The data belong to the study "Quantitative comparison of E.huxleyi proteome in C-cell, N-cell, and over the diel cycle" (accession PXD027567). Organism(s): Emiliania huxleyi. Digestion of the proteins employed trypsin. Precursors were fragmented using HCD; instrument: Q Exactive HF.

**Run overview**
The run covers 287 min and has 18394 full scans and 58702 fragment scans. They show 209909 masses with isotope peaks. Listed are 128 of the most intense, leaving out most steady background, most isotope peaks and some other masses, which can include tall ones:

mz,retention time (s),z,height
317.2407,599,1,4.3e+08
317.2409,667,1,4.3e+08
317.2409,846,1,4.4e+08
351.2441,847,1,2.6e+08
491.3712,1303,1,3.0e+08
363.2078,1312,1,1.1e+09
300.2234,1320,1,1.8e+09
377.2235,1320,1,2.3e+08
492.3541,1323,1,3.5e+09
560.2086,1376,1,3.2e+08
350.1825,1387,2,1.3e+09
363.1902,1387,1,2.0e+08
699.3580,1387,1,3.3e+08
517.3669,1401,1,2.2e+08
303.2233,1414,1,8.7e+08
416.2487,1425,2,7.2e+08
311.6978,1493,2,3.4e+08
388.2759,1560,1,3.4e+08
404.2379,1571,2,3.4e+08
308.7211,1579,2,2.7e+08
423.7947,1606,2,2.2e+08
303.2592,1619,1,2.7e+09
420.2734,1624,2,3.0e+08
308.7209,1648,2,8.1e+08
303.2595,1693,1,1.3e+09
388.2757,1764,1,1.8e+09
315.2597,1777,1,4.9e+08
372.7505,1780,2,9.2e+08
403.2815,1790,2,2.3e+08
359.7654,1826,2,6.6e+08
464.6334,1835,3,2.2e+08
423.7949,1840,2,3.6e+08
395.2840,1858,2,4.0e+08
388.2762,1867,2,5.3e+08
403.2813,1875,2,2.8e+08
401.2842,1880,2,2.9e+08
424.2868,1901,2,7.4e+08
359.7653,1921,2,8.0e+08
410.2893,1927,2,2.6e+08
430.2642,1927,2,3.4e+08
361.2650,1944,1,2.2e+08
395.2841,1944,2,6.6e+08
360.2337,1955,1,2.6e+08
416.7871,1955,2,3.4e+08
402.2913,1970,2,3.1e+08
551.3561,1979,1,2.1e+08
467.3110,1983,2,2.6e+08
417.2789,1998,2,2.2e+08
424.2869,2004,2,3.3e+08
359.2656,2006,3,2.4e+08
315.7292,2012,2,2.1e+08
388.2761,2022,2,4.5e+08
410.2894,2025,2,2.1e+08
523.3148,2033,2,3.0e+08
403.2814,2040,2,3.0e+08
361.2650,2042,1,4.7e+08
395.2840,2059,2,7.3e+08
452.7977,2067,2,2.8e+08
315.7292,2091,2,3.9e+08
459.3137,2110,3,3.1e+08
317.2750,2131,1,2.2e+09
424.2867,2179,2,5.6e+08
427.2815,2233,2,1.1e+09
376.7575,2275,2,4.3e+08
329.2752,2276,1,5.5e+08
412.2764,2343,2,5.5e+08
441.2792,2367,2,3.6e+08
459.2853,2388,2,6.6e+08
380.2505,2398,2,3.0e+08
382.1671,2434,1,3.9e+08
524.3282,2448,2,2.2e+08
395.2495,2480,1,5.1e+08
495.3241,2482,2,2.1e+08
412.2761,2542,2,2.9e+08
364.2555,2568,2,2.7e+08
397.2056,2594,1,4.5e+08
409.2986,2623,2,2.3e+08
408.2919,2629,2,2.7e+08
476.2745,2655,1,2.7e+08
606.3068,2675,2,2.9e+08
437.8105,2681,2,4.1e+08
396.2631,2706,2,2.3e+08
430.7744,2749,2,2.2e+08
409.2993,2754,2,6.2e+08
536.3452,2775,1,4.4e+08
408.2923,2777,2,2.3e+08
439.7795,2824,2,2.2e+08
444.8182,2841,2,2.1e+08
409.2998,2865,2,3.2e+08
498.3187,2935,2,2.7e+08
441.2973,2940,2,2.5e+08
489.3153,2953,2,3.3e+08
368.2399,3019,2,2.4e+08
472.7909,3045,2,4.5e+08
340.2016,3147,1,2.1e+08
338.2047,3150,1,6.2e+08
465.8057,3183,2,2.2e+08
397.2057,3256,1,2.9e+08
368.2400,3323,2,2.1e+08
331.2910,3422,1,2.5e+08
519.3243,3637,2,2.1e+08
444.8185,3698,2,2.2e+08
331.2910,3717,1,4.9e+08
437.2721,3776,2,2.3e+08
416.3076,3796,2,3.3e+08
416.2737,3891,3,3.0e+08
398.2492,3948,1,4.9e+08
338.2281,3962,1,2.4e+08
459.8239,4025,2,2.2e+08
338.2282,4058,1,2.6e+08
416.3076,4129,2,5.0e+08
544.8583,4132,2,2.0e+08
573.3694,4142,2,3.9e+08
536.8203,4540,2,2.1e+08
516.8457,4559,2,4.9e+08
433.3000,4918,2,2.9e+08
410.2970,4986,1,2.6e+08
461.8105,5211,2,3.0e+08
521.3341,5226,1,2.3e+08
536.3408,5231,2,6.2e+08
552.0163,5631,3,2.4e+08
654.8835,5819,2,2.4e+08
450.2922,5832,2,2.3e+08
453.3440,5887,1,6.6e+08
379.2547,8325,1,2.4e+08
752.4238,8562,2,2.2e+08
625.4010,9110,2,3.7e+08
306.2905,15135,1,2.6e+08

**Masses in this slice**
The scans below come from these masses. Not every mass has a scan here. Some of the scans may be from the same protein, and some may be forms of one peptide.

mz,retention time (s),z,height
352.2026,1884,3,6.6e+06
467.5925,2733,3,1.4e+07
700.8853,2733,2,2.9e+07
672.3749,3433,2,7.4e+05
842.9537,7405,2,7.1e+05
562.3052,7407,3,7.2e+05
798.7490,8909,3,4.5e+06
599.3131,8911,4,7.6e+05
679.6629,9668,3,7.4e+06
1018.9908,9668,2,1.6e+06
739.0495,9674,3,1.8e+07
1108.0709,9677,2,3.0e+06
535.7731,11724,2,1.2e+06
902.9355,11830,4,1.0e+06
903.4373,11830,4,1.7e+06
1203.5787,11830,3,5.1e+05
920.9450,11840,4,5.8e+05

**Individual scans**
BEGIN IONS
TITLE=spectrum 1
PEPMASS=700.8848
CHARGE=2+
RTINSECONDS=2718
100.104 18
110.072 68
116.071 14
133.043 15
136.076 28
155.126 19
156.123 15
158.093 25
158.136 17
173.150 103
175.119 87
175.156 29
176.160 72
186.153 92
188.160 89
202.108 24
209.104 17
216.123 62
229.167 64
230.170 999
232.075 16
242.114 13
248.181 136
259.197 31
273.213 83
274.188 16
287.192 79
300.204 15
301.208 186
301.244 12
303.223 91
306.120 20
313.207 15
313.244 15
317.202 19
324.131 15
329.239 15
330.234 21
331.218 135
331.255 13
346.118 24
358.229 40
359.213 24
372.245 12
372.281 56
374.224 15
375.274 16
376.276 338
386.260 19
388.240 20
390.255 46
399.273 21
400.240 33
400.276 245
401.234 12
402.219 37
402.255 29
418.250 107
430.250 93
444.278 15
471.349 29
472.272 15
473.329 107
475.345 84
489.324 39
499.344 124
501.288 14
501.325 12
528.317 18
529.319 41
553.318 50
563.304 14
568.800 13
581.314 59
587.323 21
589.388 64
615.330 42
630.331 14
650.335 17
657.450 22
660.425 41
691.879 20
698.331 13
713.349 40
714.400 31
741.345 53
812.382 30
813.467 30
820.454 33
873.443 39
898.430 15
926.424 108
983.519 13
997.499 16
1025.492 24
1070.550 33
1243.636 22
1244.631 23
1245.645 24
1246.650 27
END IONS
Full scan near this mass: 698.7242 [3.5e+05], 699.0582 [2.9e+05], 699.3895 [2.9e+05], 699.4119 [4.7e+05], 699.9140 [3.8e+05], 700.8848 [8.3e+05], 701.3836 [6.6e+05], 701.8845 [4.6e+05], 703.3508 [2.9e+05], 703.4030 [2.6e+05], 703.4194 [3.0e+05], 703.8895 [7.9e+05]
Labelled peaks:
* 133.043 = immonium C(cam)
* 136.076 = immonium Y
* 230.170 = tag ion
* 303.223 = a1
* 331.218 = b1
* 346.118 = int. C(+57.02)AN
* 376.276 = y1
* 390.255 = a2
* 400.240 = b2-18
* 402.219 = y5-17^2
* 418.250 = b2
* 475.345 = y2
* 553.318 = a3
* 563.304 = b3-18
* 581.314 = b3
* 589.388 = y3
* 660.425 = y4
* 691.879 = precursor-18^2
* 713.349 = a4
* 741.345 = b4
* 812.382 = b5
* 820.454 = y5
* 898.430 = a6
* 926.424 = b6
* 983.519 = y6
* 997.499 = a7
* 1025.492 = b7
* 1070.550 = y7
Match: (+229.16)-TSYC(+57.02)ANVK(+229.16)
Probability: 0.99

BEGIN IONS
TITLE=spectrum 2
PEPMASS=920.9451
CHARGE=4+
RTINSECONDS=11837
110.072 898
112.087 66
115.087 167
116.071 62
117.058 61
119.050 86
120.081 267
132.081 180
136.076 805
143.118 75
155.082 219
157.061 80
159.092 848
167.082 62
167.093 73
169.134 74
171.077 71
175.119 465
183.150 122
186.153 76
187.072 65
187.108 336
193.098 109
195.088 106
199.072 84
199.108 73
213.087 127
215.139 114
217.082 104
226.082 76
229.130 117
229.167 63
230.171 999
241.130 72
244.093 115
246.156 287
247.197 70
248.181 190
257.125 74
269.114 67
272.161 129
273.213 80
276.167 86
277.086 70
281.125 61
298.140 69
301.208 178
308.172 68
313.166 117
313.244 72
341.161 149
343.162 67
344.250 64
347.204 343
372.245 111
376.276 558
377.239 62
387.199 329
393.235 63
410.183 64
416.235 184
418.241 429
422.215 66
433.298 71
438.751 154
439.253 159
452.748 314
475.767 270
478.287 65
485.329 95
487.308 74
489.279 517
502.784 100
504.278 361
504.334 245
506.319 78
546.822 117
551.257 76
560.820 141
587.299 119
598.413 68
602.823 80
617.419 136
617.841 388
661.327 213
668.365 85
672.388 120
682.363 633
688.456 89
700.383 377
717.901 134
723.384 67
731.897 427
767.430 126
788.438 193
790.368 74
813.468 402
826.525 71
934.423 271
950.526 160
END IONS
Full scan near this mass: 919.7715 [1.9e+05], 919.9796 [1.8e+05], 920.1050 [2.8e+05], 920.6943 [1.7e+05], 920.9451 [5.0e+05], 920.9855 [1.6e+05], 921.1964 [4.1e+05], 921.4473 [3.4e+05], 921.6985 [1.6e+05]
Labelled peaks:
* 110.072 = immonium H
* 112.087 = immonium R-17
* 136.076 = immonium Y
* 155.082 = int. PG
* 159.092 = immonium W
* 167.093 = int. HG-28
* 187.072 = int. EG
* 195.088 = int. HG
* 199.072 = int. SE-18
* 217.082 = int. SE
* 226.082 = int. NE-18
* 229.130 = y2-17
* 230.171 = tag ion
* 244.093 = int. NE
* 246.156 = y2
* 273.213 = a1
* 301.208 = b1
* 308.172 = int. IHG
* 341.161 = int. PGW
* 343.162 = int. NEV
* 347.204 = y3
* 416.235 = b2
* 418.241 = y4
* 422.215 = int. HGLN
* 475.767 = b7^2
* 489.279 = y5
* 504.278 = b8^2
* 560.820 = b9^2
* 587.299 = b4
* 617.841 = b10^2
* 661.327 = y7
* 672.388 = a5
* 682.363 = b11^2
* 700.383 = b5
* 723.384 = b12-17^2
* 731.897 = b12^2
* 788.438 = b13^2
* 790.368 = y8
* 813.468 = b6
* 934.423 = y10
* 950.526 = b7
Match: (+229.16)-ADNGLIHGLNEVIYPGWSESSGGYGSEGDAATRA via the M+1 peak
Probability: 0.99

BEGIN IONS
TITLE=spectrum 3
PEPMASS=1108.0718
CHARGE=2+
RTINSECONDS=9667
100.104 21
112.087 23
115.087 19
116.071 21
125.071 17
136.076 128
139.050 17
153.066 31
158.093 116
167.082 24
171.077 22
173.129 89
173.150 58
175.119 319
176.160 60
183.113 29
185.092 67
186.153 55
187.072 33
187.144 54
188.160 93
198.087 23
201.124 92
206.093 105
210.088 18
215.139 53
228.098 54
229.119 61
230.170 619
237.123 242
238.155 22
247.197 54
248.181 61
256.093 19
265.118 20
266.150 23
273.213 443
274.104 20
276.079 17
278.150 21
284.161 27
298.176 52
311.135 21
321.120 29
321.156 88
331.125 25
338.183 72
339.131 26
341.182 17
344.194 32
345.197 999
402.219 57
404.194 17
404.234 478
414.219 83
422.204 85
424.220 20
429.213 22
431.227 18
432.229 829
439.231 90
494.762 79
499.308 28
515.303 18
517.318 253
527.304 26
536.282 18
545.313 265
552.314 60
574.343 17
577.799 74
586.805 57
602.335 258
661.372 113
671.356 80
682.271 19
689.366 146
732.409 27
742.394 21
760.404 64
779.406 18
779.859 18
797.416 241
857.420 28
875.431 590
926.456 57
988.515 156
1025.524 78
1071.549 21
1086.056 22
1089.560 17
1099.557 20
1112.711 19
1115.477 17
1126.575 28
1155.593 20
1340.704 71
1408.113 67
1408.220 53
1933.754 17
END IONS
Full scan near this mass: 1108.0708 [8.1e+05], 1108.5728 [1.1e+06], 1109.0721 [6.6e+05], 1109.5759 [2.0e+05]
Labelled peaks:
* 112.087 = immonium R-17
* 136.076 = immonium Y
* 158.093 = y1-17
* 173.129 = int. SL-28
* 175.119 = y1
* 183.113 = int. SL-18
* 187.072 = int. AD
* 187.144 = int. LT-28
* 201.124 = int. SL
* 215.139 = int. LT
* 229.119 = int. DL
* 230.170 = tag ion
* 237.123 = int. TY-28
* 256.093 = int. SAD-18
* 265.118 = int. TY
* 274.104 = int. SAD
* 321.156 = y2-17
* 331.125 = int. GSAD
* 338.183 = y2
* 345.197 = b1
* 404.234 = a2
* 414.219 = b2-18
* 422.204 = y3-17
* 432.229 = b2
* 439.231 = y3
* 517.318 = a3
* 527.304 = b3-18
* 545.313 = b3
* 552.314 = y4
* 574.343 = a4
* 602.335 = b4
* 661.372 = a5
* 671.356 = b5-18
* 689.366 = b5
* 732.409 = a6
* 742.394 = b6-18
* 760.404 = b6
* 779.406 = y7-18
* 797.416 = y7
* 857.420 = b7-18
* 875.431 = b7
* 926.456 = y8
* 988.515 = b8
* 1025.524 = y9
* 1071.549 = b9-18
* 1089.560 = b9
* 1099.557 = precursor-17^2
* 1126.575 = y10
* 1340.704 = y12
Match: (+229.16)-DSLGSADLTTVEGSTITYR
Probability: 0.99

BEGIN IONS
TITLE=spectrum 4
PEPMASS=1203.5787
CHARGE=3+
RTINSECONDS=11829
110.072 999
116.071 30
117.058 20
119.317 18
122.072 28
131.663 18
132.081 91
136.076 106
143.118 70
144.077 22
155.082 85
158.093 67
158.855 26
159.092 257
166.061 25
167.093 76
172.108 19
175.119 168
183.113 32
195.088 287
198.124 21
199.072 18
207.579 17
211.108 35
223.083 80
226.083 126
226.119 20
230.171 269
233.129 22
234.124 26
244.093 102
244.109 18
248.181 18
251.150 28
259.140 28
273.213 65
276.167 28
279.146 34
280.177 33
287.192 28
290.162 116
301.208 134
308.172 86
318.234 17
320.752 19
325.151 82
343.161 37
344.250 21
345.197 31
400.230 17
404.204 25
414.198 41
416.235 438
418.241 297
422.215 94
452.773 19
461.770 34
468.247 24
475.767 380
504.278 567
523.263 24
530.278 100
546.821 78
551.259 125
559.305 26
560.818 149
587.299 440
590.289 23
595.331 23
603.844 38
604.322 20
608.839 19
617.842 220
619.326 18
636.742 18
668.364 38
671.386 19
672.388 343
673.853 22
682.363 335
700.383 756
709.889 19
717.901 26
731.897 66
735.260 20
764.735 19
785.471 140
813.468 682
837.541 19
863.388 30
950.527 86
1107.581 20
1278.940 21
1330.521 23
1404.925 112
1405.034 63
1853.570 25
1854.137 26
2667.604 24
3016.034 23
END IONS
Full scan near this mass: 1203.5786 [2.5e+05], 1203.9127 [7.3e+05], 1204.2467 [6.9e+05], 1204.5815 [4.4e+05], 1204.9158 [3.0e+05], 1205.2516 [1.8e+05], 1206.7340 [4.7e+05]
Labelled peaks:
* 110.072 = immonium H
* 136.076 = immonium Y
* 155.082 = int. PG
* 158.093 = y1-17
* 159.092 = immonium W
* 167.093 = int. HG-28
* 175.119 = y1
* 195.088 = int. HG
* 226.083 = int. NE-18
* 230.171 = tag ion
* 244.093 = int. NE
* 244.109 = int. GW
* 251.150 = int. IH
* 259.140 = y2-17
* 273.213 = a1
* 276.167 = y2
* 301.208 = b1
* 308.172 = int. IHG
* 325.151 = int. NEV-18
* 343.161 = int. NEV
* 400.230 = y4-18
* 414.198 = int. GLNE
* 416.235 = b2
* 418.241 = y4
* 422.215 = int. HGLN
* 475.767 = b7^2
* 504.278 = b8^2
* 530.278 = b3
* 559.305 = a4
* 560.818 = b9^2
* 587.299 = b4
* 590.289 = y6
* 608.839 = b10-18^2
* 617.842 = b10^2
* 672.388 = a5
* 673.853 = b11-17^2
* 682.363 = b11^2
* 700.383 = b5
* 731.897 = b12^2
* 785.471 = a6
* 813.468 = b6
* 863.388 = y9
* 950.527 = b7
Match: (+229.16)-ADNGLIHGLNEVIYPGWSESSGGYGSEGDAATR
Probability: 0.99

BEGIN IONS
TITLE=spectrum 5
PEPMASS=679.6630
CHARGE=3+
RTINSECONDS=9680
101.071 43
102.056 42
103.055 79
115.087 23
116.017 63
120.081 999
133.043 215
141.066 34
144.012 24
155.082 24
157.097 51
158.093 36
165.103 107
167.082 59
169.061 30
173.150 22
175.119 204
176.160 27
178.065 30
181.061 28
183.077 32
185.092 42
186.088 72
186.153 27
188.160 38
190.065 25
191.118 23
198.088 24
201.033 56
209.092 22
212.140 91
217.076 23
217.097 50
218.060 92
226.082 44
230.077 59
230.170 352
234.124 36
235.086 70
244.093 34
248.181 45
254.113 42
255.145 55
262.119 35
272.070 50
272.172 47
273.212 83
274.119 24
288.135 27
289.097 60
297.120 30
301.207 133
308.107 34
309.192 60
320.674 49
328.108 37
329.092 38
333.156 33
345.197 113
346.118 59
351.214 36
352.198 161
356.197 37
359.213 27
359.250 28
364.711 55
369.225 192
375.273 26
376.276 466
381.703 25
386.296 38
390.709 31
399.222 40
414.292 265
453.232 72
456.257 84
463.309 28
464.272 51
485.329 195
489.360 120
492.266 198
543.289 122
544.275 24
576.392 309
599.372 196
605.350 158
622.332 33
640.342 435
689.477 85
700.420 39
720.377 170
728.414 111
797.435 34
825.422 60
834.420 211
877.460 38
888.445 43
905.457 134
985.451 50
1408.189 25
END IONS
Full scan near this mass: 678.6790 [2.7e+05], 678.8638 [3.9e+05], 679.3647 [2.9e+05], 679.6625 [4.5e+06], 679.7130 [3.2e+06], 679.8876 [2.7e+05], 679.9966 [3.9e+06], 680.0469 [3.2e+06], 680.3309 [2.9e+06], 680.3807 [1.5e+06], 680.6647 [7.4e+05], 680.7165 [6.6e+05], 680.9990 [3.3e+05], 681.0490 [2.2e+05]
Labelled peaks:
* 101.071 = immonium Q
* 120.081 = immonium F
* 133.043 = immonium C(cam)
* 157.097 = int. PS-28
* 158.093 = y1-17
* 167.082 = int. PS-18
* 175.119 = y1
* 185.092 = int. PS
* 186.088 = int. NA
* 190.065 = int. C(+57.02)G-28
* 218.060 = int. C(+57.02)G
* 230.077 = int. DN
* 230.170 = tag ion
* 255.145 = y2-17
* 272.172 = y2
* 308.107 = int. FC(+57.02)
* 320.674 = y6^2
* 333.156 = int. NAF
* 345.197 = b1
* 346.118 = int. C(+57.02)GQ
* 351.214 = y3-18
* 352.198 = y3-17
* 369.225 = y3
* 456.257 = y4
* 464.272 = a2
* 492.266 = b2
* 543.289 = y5
* 605.350 = b3
* 622.332 = y6-18
* 640.342 = y6
* 720.377 = b4
* 825.422 = y8
* 834.420 = b5
* 877.460 = a6
* 905.457 = b6
* 985.451 = y9
Match: (+229.16)-DFLDNAFC(+57.02)GQPSSPPR
Probability: 0.99

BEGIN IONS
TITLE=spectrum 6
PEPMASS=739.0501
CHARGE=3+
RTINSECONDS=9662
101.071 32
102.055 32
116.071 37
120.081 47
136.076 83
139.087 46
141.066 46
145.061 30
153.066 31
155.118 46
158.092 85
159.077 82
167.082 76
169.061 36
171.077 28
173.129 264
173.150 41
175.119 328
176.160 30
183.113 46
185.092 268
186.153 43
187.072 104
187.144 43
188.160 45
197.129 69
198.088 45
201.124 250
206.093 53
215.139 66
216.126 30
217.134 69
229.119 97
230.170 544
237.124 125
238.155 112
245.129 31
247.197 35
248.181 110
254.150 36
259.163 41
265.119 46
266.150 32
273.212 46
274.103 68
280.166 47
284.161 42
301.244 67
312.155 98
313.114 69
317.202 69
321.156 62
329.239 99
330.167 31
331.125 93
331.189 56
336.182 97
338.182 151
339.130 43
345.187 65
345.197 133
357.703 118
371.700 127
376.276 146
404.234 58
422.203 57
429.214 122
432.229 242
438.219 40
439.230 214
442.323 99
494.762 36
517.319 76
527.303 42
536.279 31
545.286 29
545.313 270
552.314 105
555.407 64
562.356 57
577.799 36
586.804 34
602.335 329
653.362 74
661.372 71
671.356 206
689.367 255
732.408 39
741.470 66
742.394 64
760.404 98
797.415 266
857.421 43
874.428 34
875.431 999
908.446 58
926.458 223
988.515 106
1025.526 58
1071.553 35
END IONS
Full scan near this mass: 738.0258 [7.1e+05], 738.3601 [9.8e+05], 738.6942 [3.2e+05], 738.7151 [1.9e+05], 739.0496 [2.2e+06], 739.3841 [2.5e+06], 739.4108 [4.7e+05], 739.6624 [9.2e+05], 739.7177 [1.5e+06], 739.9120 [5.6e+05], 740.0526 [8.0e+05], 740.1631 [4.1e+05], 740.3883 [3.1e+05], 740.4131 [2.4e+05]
Same neutral mass as scan 3, at another charge and at about the same time. The peaks in common include scan 3's b8, y1, y2, y3, y4, y7, y8 and y9.
Labelled peaks:
* 102.055 = immonium E
* 136.076 = immonium Y
* 141.066 = int. SA-18
* 145.061 = int. GS
* 158.092 = y1-17
* 159.077 = int. SA
* 173.129 = int. SL-28
* 175.119 = y1
* 183.113 = int. SL-18
* 187.072 = int. AD
* 187.144 = int. LT-28
* 197.129 = int. LT-18
* 201.124 = int. SL
* 215.139 = int. LT
* 229.119 = int. DL
* 230.170 = tag ion
* 237.124 = int. TY-28
* 265.119 = int. TY
* 274.103 = int. SAD
* 312.155 = int. DLT-18
* 317.202 = a1
* 321.156 = y2-17
* 330.167 = int. DLT
* 331.125 = int. GSAD
* 338.182 = y2
* 345.197 = b1
* 404.234 = a2
* 422.203 = y3-17
* 432.229 = b2
* 439.230 = y3
* 517.319 = a3
* 527.303 = b3-18
* 545.313 = b3
* 552.314 = y4
* 602.335 = b4
* 653.362 = y5
* 661.372 = a5
* 671.356 = b5-18
* 689.367 = b5
* 732.408 = a6
* 742.394 = b6-18
* 760.404 = b6
* 797.415 = y7
* 857.421 = b7-18
* 875.431 = b7
* 908.446 = y8-18
* 926.458 = y8
* 988.515 = b8
* 1025.526 = y9
* 1071.553 = b9-18
Match: (+229.16)-DSLGSADLTTVEGSTITYR
Probability: 0.99

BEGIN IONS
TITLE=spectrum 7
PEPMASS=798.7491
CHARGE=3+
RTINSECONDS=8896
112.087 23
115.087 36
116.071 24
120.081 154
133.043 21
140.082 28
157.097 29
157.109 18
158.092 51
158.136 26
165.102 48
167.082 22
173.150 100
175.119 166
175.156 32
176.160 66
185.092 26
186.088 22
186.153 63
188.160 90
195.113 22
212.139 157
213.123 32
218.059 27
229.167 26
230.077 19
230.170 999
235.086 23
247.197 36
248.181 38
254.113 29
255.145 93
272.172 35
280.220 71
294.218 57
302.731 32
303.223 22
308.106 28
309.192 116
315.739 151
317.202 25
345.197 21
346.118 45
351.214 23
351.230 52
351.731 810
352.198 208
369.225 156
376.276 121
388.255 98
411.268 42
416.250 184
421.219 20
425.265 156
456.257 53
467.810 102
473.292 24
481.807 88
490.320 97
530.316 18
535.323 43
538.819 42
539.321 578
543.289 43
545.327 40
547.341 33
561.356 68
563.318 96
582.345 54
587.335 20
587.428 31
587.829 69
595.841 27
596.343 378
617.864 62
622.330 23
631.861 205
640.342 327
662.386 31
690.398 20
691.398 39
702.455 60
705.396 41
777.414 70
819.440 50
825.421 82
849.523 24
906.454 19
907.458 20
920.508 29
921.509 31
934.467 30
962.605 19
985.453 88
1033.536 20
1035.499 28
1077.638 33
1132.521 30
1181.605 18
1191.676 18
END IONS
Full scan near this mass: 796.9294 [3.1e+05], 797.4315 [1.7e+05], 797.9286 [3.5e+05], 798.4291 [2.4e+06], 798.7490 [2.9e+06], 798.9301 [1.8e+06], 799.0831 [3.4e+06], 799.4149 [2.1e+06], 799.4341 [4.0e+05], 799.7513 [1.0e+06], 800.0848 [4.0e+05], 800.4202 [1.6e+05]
Against scan 5, the neutral mass is about 357.26 Da heavier. Shared peaks include scan 5's y1, y2, y3, y4, y5, y6, y8 and y9. Moved by the same mass: that scan's b1 to 702.455 (b2 here), b2 to 849.523 (b3 here), b3 to 962.605 (b4 here), b4 to 1077.638 (b5 here), b5 to 1191.676 (b6 here).
Labelled peaks:
* 112.087 = immonium R-17
* 120.081 = immonium F
* 133.043 = immonium C(cam)
* 157.097 = int. PS-28
* 157.109 = y1-18
* 158.092 = y1-17
* 167.082 = int. PS-18
* 175.119 = y1
* 185.092 = int. PS
* 186.088 = int. NA
* 195.113 = int. PP
* 218.059 = int. C(+57.02)G
* 230.077 = int. DN
* 230.170 = tag ion
* 255.145 = y2-17
* 272.172 = y2
* 294.218 = b1^2
* 308.106 = int. FC(+57.02)
* 346.118 = int. C(+57.02)GQ
* 351.214 = y3-18
* 351.731 = b2^2
* 352.198 = y3-17
* 369.225 = y3
* 425.265 = b3^2
* 456.257 = y4
* 473.292 = b4-17^2
* 481.807 = b4^2
* 530.316 = b5-18^2
* 539.321 = b5^2
* 543.289 = y5
* 587.335 = b6-18^2
* 587.428 = b1
* 587.829 = b6-17^2
* 596.343 = b6^2
* 622.330 = y6-18
* 631.861 = b7^2
* 640.342 = y6
* 702.455 = b2
* 705.396 = b8^2
* 825.421 = y8
* 849.523 = b3
* 962.605 = b4
* 985.453 = y9
* 1077.638 = b5
* 1132.521 = y10
* 1191.676 = b6
Match: (+229.16)-K(+229.16)DFLDNAFC(+57.02)GQPSSPPR
Probability: 0.99
Likely co-fragmented peptide: (+229.16)-WFVDEEANK(+229.16), charge 2, m/z 798.43; its peaks: y1 376.276, y2 490.320, y3 561.356, b2 563.318, b3 662.386, y4 690.398, b4 777.414, y5 819.440, b5 906.454, y6 934.467, y7 1033.536, b6 1035.499

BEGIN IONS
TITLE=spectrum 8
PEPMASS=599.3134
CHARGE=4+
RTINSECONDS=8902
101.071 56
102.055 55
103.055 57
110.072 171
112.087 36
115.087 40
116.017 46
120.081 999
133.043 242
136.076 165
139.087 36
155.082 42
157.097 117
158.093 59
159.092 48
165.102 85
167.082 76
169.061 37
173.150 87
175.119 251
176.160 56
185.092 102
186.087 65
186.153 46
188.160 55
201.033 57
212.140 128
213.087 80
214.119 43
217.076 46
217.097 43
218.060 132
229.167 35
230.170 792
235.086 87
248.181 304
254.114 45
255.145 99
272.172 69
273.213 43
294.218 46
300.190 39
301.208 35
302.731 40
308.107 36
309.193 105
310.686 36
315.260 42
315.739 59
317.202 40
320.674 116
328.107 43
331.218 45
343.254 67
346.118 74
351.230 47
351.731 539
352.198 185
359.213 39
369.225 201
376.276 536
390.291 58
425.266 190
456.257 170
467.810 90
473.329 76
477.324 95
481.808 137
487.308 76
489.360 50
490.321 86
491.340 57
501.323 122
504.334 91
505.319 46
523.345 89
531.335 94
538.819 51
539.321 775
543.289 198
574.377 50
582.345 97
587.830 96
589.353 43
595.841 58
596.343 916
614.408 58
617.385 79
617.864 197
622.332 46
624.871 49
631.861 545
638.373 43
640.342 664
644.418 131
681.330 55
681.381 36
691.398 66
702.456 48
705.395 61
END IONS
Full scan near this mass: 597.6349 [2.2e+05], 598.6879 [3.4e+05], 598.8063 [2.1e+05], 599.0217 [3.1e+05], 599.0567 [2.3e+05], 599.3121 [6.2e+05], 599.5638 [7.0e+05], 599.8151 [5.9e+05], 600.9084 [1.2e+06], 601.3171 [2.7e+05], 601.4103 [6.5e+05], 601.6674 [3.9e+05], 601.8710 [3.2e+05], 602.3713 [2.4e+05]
Same neutral mass as scan 7, at another charge and at about the same time. The peaks in common include scan 7's b7^2, b8^2, y1, y2, y3, y4, y5 and y6.
Labelled peaks:
* 101.071 = immonium Q
* 112.087 = immonium R-17
* 120.081 = immonium F
* 133.043 = immonium C(cam)
* 157.097 = int. PS-28
* 158.093 = y1-17
* 167.082 = int. PS-18
* 175.119 = y1
* 185.092 = int. PS
* 186.087 = int. NA
* 218.060 = int. C(+57.02)G
* 230.170 = tag ion
* 255.145 = y2-17
* 272.172 = y2
* 294.218 = b1^2
* 308.107 = int. FC(+57.02)
* 320.674 = y6^2
* 346.118 = int. C(+57.02)GQ
* 351.731 = b2^2
* 352.198 = y3-17
* 369.225 = y3
* 425.266 = b3^2
* 456.257 = y4
* 481.808 = b4^2
* 539.321 = b5^2
* 543.289 = y5
* 587.830 = b6-17^2
* 596.343 = b6^2
* 622.332 = y6-18
* 631.861 = b7^2
* 640.342 = y6
* 702.456 = b2
* 705.395 = b8^2
Match: (+229.16)-K(+229.16)DFLDNAFC(+57.02)GQPSSPPR
Probability: 0.99

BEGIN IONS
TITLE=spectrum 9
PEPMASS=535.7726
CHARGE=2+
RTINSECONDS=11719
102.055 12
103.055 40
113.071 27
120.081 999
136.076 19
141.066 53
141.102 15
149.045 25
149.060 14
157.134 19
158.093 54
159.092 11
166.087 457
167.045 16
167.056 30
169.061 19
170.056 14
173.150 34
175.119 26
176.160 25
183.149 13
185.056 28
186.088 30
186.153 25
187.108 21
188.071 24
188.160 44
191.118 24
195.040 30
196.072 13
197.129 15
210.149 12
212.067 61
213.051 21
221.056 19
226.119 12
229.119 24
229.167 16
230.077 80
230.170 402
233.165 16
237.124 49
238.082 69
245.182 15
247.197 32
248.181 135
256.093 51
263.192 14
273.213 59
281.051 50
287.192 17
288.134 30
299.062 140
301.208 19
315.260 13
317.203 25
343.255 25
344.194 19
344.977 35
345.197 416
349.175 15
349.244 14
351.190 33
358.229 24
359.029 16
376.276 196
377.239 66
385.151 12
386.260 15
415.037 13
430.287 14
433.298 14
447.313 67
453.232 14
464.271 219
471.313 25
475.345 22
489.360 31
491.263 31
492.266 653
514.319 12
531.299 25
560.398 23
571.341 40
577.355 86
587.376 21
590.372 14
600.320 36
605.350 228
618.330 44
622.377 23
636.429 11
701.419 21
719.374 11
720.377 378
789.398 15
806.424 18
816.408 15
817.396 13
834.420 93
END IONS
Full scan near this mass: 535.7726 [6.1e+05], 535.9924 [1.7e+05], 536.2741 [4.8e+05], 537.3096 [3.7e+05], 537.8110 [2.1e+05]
Against scan 5, this peptide measures about 966.44 Da lighter. Recurring here: scan 5's b1, b2, b3, b4 and b5.
Labelled peaks:
* 120.081 = immonium F
* 158.093 = int. NA-28
* 166.087 = y1
* 186.088 = int. NA
* 229.119 = int. LD
* 230.077 = int. DN
* 230.170 = tag ion
* 237.124 = y2
* 317.203 = a1
* 345.197 = b1
* 464.271 = a2
* 492.266 = b2
* 577.355 = a3
* 605.350 = b3
* 720.377 = b4
* 806.424 = a5
* 816.408 = b5-18
* 817.396 = b5-17
* 834.420 = b5
Match: (+229.16)-DFLDNAF
Probability: 0.95

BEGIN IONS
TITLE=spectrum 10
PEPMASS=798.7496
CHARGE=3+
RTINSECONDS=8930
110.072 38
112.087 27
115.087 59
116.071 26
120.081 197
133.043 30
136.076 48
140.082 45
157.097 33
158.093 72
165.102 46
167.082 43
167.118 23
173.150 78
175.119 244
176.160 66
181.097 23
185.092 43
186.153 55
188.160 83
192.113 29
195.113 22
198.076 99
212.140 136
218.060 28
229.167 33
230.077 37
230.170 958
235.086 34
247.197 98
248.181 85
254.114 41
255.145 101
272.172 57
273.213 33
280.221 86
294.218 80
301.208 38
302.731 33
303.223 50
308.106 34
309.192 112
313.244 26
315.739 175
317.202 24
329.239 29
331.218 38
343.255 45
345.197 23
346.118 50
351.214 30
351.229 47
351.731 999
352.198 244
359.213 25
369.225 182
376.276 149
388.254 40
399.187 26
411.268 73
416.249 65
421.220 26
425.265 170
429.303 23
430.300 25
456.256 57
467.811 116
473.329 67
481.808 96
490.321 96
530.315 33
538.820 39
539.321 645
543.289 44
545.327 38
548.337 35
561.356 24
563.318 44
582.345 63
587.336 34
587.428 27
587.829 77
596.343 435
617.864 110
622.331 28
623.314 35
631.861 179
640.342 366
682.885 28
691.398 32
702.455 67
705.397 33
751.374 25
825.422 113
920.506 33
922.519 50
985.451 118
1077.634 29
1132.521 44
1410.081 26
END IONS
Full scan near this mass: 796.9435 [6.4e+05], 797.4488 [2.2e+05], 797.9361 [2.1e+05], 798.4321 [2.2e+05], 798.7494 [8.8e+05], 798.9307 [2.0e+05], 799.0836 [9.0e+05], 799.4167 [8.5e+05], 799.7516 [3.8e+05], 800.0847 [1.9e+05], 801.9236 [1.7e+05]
Same precursor as scan 7. The peaks in common include that scan's y2, y3, y4, y5, y6, y8, y9 and y10.
Labelled peaks:
* 112.087 = immonium R-17
* 120.081 = immonium F
* 133.043 = immonium C(cam)
* 157.097 = int. PS-28
* 158.093 = y1-17
* 167.082 = int. PS-18
* 167.118 = int. PP-28
* 175.119 = y1
* 185.092 = int. PS
* 195.113 = int. PP
* 218.060 = int. C(+57.02)G
* 230.077 = int. DN
* 230.170 = tag ion
* 255.145 = y2-17
* 272.172 = y2
* 294.218 = b1^2
* 308.106 = int. FC(+57.02)
* 346.118 = int. C(+57.02)GQ
* 351.214 = y3-18
* 351.731 = b2^2
* 352.198 = y3-17
* 369.225 = y3
* 425.265 = b3^2
* 456.256 = y4
* 481.808 = b4^2
* 530.315 = b5-18^2
* 539.321 = b5^2
* 543.289 = y5
* 587.336 = b6-18^2
* 587.428 = b1
* 587.829 = b6-17^2
* 596.343 = b6^2
* 622.331 = y6-18
* 623.314 = y6-17
* 631.861 = b7^2
* 640.342 = y6
* 702.455 = b2
* 705.397 = b8^2
* 751.374 = y7-17
* 825.422 = y8
* 985.451 = y9
* 1077.634 = b5
* 1132.521 = y10
Match: (+229.16)-K(+229.16)DFLDNAFC(+57.02)GQPSSPPR
Probability: 0.99

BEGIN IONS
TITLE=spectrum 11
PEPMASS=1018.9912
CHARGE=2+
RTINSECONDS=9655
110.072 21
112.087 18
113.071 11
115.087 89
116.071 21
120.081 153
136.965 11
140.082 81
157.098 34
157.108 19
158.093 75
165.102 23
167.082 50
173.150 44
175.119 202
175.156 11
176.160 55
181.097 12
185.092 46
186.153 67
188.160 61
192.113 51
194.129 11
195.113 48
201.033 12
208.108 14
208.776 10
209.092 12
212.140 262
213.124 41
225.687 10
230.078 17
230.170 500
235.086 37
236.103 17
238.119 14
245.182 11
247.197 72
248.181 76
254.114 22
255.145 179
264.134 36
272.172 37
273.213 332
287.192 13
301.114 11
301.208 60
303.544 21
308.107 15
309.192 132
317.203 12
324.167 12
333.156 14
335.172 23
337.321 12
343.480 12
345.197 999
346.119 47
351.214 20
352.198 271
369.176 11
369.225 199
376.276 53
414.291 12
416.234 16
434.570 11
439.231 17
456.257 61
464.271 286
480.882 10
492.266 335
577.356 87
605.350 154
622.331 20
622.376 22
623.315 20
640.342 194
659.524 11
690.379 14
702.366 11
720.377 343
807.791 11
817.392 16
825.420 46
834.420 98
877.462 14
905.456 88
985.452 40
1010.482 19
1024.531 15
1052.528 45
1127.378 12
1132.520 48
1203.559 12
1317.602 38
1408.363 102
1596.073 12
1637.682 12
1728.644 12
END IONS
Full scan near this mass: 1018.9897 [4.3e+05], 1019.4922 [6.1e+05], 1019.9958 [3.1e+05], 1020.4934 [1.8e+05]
The same neutral mass as scan 5, at another charge and at about the same time. The peaks in common include that scan's b6, y1, y2, y3, y4, y6, y8 and y9.
Labelled peaks:
* 112.087 = immonium R-17
* 120.081 = immonium F
* 157.098 = int. PS-28
* 157.108 = y1-18
* 158.093 = y1-17
* 167.082 = int. PS-18
* 175.119 = y1
* 185.092 = int. PS
* 195.113 = int. PP
* 230.078 = int. DN
* 230.170 = tag ion
* 255.145 = y2-17
* 272.172 = y2
* 301.114 = int. DNA
* 308.107 = int. FC(+57.02)
* 317.203 = a1
* 333.156 = int. NAF
* 345.197 = b1
* 346.119 = int. C(+57.02)GQ
* 351.214 = y3-18
* 352.198 = y3-17
* 369.176 = int. PSSP
* 369.225 = y3
* 439.231 = y4-17
* 456.257 = y4
* 464.271 = a2
* 492.266 = b2
* 577.356 = a3
* 605.350 = b3
* 622.331 = y6-18
* 623.315 = y6-17
* 640.342 = y6
* 702.366 = b4-18
* 720.377 = b4
* 817.392 = b5-17
* 825.420 = y8
* 834.420 = b5
* 877.462 = a6
* 905.456 = b6
* 985.452 = y9
* 1010.482 = precursor-17^2
* 1024.531 = a7
* 1052.528 = b7
* 1132.520 = y10
* 1203.559 = y11
* 1317.602 = y12
Match: (+229.16)-DFLDNAFC(+57.02)GQPSSPPR
Probability: 0.99

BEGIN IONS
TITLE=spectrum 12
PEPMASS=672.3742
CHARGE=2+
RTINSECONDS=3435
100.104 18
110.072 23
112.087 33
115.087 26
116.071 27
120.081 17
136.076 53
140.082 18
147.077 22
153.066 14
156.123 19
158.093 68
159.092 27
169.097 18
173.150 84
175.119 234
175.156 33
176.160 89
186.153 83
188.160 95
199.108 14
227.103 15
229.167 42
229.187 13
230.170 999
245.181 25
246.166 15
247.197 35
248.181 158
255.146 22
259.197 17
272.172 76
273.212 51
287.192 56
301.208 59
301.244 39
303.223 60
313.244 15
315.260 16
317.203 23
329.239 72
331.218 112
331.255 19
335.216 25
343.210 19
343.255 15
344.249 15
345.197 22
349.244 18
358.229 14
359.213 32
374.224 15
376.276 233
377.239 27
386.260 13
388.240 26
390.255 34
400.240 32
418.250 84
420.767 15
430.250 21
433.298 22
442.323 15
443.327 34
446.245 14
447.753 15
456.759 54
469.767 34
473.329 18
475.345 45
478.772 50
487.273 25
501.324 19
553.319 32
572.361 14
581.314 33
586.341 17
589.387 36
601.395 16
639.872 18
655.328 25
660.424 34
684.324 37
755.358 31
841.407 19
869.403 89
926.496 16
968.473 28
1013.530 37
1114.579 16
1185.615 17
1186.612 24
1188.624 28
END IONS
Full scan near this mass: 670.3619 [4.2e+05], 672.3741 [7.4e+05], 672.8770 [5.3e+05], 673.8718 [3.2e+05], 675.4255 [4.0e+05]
Against scan 1, this peptide measures about 57.02 Da lighter. Shared peaks include scan 1's b1, b2, b3, y1, y2, y3 and y4. Shifted by that mass: that scan's b4 to 684.324, b5 to 755.358, b6 to 869.403, b7 to 968.473, y6 to 926.496.
Labelled peaks:
* 136.076 = immonium Y
* 230.170 = tag ion
* 303.223 = a1
* 331.218 = b1
* 376.276 = y1
* 390.255 = a2
* 400.240 = b2-18
* 418.250 = b2
* 475.345 = y2
* 553.319 = a3
* 572.361 = y3-17
* 581.314 = b3
* 589.387 = y3
* 660.424 = y4
* 684.324 = b4
* 755.358 = b5
* 841.407 = a6
* 869.403 = b6
* 926.496 = y6
* 968.473 = b7
* 1013.530 = y7
Match: (+229.16)-TSYCANVK(+229.16)
Probability: 0.99

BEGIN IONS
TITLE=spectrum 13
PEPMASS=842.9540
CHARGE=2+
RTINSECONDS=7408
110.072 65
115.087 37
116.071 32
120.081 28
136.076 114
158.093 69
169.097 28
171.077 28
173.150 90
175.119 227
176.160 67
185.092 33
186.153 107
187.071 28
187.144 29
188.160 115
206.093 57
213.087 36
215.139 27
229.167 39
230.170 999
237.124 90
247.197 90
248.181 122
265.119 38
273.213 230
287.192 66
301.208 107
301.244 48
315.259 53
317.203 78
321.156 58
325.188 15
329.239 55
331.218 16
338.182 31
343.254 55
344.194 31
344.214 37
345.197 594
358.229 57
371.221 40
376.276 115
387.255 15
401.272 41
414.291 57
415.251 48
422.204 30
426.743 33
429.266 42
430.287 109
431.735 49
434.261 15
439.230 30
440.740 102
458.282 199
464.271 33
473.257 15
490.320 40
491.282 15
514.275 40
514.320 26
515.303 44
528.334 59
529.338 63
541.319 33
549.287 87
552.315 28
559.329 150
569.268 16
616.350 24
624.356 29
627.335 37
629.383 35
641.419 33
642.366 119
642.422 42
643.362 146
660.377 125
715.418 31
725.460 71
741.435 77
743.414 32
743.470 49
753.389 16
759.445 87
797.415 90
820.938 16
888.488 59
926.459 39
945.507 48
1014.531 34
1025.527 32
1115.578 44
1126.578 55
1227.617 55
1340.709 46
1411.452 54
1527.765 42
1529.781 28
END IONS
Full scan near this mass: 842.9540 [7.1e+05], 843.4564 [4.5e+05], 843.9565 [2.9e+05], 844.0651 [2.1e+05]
Against scan 6, this peptide measures about 530.24 Da lighter. Shared peaks include scan 6's b1, y1, y2, y3, y4, y7, y8 and y9. Shifted by that mass: that scan's b8 to 458.282 (b2 here).
Labelled peaks:
* 136.076 = immonium Y
* 158.093 = y1-17
* 175.119 = y1
* 230.170 = tag ion
* 317.203 = a1
* 321.156 = y2-17
* 338.182 = y2
* 345.197 = b1
* 422.204 = y3-17
* 430.287 = a2
* 439.230 = y3
* 458.282 = b2
* 541.319 = b3-18
* 552.315 = y4
* 559.329 = b3
* 642.366 = b4-18
* 660.377 = b4
* 741.435 = b5-18
* 759.445 = b5
* 797.415 = y7
* 888.488 = b6
* 926.459 = y8
* 945.507 = b7
* 1014.531 = b8-18
* 1025.527 = y9
* 1115.578 = b9-18
* 1126.578 = y10
* 1227.617 = y11
* 1340.709 = y12
Match: (+229.16)-DLTTVEGSTITYR
Probability: 0.99

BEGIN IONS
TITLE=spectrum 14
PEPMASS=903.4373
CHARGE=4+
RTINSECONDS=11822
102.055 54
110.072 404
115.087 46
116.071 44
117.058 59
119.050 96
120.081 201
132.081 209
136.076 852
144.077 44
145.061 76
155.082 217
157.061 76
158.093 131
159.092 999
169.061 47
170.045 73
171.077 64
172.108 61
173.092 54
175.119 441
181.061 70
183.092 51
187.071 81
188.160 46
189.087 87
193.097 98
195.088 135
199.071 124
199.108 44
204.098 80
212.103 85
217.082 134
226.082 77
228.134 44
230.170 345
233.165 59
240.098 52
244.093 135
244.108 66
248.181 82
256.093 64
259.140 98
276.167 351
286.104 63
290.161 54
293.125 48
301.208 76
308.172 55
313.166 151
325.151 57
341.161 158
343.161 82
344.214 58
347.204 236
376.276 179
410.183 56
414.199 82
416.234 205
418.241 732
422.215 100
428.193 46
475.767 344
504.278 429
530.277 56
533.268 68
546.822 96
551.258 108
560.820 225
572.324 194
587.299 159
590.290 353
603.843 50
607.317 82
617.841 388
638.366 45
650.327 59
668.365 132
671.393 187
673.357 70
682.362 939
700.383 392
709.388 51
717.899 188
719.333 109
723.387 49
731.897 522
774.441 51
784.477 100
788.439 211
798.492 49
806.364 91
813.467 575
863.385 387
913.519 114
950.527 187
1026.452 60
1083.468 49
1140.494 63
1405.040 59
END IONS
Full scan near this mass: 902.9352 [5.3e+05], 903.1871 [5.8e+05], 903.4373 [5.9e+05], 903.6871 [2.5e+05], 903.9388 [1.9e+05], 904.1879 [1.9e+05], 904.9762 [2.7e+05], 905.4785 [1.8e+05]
Labelled peaks:
* 102.055 = immonium E
* 110.072 = immonium H
* 136.076 = immonium Y
* 145.061 = int. SG
* 155.082 = int. PG
* 158.093 = y1-17
* 159.092 = immonium W
* 169.061 = int. EG-18
* 173.092 = int. AT
* 175.119 = y1
* 187.071 = int. EG
* 189.087 = int. SE-28
* 195.088 = int. HG
* 199.071 = int. SE-18
* 217.082 = int. SE
* 226.082 = int. NE-18
* 228.134 = int. LN
* 230.170 = tag ion
* 244.093 = int. NE
* 244.108 = int. GW
* 259.140 = y2-17
* 276.167 = y2
* 301.208 = b1
* 308.172 = int. IHG
* 325.151 = int. NEV-18
* 341.161 = int. PGW
* 343.161 = int. NEV
* 347.204 = y3
* 414.199 = int. GLNE
* 416.234 = b2
* 418.241 = y4
* 422.215 = int. HGLN
* 428.193 = int. PGWS
* 475.767 = b7^2
* 504.278 = b8^2
* 530.277 = b3
* 533.268 = y5
* 560.820 = b9^2
* 587.299 = b4
* 590.290 = y6
* 617.841 = b10^2
* 673.357 = b11-18^2
* 682.362 = b11^2
* 700.383 = b5
* 719.333 = y7
* 723.387 = b12-17^2
* 731.897 = b12^2
* 788.439 = b13^2
* 806.364 = y8
* 813.467 = b6
* 863.385 = y9
* 950.527 = b7
* 1026.452 = y10
* 1083.468 = y11
* 1140.494 = y12
Match: (+229.16)-ADNGLIHGLNEVIYPGWSESSGGYGSEGDAATR via the M+2 peak
Probability: 0.99

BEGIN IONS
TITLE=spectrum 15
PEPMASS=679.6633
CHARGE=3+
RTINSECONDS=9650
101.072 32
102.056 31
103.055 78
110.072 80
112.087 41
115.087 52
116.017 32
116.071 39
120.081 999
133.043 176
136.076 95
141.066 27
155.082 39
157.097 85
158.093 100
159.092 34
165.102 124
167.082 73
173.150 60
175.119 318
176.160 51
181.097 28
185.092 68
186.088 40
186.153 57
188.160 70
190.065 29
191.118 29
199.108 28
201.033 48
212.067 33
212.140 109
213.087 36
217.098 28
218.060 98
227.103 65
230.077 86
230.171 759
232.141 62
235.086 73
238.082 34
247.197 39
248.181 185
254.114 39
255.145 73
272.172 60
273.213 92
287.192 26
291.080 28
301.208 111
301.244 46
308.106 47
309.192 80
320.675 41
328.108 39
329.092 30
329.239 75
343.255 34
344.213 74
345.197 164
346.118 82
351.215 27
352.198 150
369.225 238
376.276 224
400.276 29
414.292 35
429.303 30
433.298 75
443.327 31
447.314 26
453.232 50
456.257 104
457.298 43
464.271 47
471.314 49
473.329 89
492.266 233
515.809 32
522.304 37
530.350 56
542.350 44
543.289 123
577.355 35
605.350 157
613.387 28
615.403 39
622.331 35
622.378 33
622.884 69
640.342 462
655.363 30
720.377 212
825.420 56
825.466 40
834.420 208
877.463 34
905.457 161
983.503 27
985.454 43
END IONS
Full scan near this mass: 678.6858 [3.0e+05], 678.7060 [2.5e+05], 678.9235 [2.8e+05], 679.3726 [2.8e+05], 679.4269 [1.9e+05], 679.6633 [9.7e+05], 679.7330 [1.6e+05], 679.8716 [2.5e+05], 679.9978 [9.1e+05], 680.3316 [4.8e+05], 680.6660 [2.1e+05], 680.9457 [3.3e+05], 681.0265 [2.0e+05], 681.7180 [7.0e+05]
The same neutral mass as scan 11, at another charge and at about the same time. Shared peaks include that scan's b6, y1, y2, y3, y4, y6, y8 and y9.
Labelled peaks:
* 101.072 = immonium Q
* 112.087 = immonium R-17
* 120.081 = immonium F
* 133.043 = immonium C(cam)
* 157.097 = int. PS-28
* 158.093 = y1-17
* 167.082 = int. PS-18
* 175.119 = y1
* 185.092 = int. PS
* 186.088 = int. NA
* 190.065 = int. C(+57.02)G-28
* 218.060 = int. C(+57.02)G
* 230.077 = int. DN
* 230.171 = tag ion
* 255.145 = y2-17
* 272.172 = y2
* 308.106 = int. FC(+57.02)
* 320.675 = y6^2
* 345.197 = b1
* 346.118 = int. C(+57.02)GQ
* 351.215 = y3-18
* 352.198 = y3-17
* 369.225 = y3
* 456.257 = y4
* 464.271 = a2
* 492.266 = b2
* 543.289 = y5
* 577.355 = a3
* 605.350 = b3
* 622.331 = y6-18
* 640.342 = y6
* 720.377 = b4
* 825.420 = y8
* 834.420 = b5
* 877.463 = a6
* 905.457 = b6
* 985.454 = y9
Match: (+229.16)-DFLDNAFC(+57.02)GQPSSPPR
Probability: 0.99

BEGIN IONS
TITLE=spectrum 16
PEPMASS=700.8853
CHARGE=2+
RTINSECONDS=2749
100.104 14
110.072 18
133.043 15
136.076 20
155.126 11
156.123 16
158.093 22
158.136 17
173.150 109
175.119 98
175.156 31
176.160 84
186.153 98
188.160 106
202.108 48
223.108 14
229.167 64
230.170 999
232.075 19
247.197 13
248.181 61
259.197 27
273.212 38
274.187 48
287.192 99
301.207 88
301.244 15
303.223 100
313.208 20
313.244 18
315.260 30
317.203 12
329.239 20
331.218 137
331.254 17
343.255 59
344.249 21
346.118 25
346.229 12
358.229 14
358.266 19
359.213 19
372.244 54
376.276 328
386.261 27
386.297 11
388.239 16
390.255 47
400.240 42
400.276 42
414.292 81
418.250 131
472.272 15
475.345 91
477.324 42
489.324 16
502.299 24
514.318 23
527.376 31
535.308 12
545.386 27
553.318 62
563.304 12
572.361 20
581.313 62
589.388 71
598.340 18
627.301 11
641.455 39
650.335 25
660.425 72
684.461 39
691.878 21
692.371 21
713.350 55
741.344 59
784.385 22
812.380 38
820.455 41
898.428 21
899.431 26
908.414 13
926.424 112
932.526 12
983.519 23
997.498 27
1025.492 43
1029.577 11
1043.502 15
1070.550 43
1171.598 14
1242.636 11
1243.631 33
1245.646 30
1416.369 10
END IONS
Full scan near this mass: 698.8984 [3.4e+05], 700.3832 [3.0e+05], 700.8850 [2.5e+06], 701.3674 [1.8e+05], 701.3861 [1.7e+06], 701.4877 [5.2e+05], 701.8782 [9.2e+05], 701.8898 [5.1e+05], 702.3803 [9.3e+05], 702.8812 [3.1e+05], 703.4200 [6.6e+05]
Same precursor as scan 1. The peaks in common include that scan's b7, y1, y2, y3, y4, y5, y6 and y7.
Labelled peaks:
* 133.043 = immonium C(cam)
* 136.076 = immonium Y
* 230.170 = tag ion
* 303.223 = a1
* 331.218 = b1
* 346.118 = int. C(+57.02)AN
* 358.266 = y1-18
* 376.276 = y1
* 390.255 = a2
* 400.240 = b2-18
* 418.250 = b2
* 475.345 = y2
* 553.318 = a3
* 563.304 = b3-18
* 572.361 = y3-17
* 581.313 = b3
* 589.388 = y3
* 660.425 = y4
* 691.878 = precursor-18^2
* 692.371 = precursor-17^2
* 713.350 = a4
* 741.344 = b4
* 784.385 = a5
* 812.380 = b5
* 820.455 = y5
* 898.428 = a6
* 908.414 = b6-18
* 926.424 = b6
* 983.519 = y6
* 997.498 = a7
* 1025.492 = b7
* 1070.550 = y7
Match: (+229.16)-TSYC(+57.02)ANVK(+229.16)
Probability: 0.99

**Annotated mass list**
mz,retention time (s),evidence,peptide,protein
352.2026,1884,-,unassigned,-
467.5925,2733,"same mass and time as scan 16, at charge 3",(+229.16)-TSYC(+57.02)ANVK(+229.16),FAS1 domain-containing protein (R1G398)
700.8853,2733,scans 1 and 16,(+229.16)-TSYC(+57.02)ANVK(+229.16),FAS1 domain-containing protein (R1G398)
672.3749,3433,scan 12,(+229.16)-TSYCANVK(+229.16),FAS1 domain-containing protein (R1G398)
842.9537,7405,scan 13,(+229.16)-DLTTVEGSTITYR,FAS1 domain-containing protein (R1G398)
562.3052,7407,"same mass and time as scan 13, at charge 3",(+229.16)-DLTTVEGSTITYR,FAS1 domain-containing protein (R1G398)
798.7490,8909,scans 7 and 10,(+229.16)-K(+229.16)DFLDNAFC(+57.02)GQPSSPPR,FAS1 domain-containing protein (R1G398)
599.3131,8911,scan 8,(+229.16)-K(+229.16)DFLDNAFC(+57.02)GQPSSPPR,FAS1 domain-containing protein (R1G398)
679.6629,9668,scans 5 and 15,(+229.16)-DFLDNAFC(+57.02)GQPSSPPR,FAS1 domain-containing protein (R1G398)
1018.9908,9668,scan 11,(+229.16)-DFLDNAFC(+57.02)GQPSSPPR,FAS1 domain-containing protein (R1G398)
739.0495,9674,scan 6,(+229.16)-DSLGSADLTTVEGSTITYR,FAS1 domain-containing protein (R1G398)
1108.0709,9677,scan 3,(+229.16)-DSLGSADLTTVEGSTITYR,FAS1 domain-containing protein (R1G398)
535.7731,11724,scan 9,(+229.16)-DFLDNAF,FAS1 domain-containing protein (R1G398)
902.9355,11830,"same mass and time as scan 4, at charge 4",(+229.16)-ADNGLIHGLNEVIYPGWSESSGGYGSEGDAATR,FAS1 domain-containing protein (R1G398)
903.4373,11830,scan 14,(+229.16)-ADNGLIHGLNEVIYPGWSESSGGYGSEGDAATR via the M+2 peak,FAS1 domain-containing protein (R1G398)
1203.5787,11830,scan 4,(+229.16)-ADNGLIHGLNEVIYPGWSESSGGYGSEGDAATR,FAS1 domain-containing protein (R1G398)
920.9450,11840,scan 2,(+229.16)-ADNGLIHGLNEVIYPGWSESSGGYGSEGDAATRA via the M+1 peak,FAS1 domain-containing protein (R1G398)

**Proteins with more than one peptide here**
- Scans 1, 2, 3, 4, 5, 6, 7, 8, 9, 10, 11, 12, 13, 14, 15 and 16: 8 peptides of FAS1 domain-containing protein (EMIHUDRAFT_361018, R1G398). These scans cover residues 101-119 and 124-182 of its 182 residues.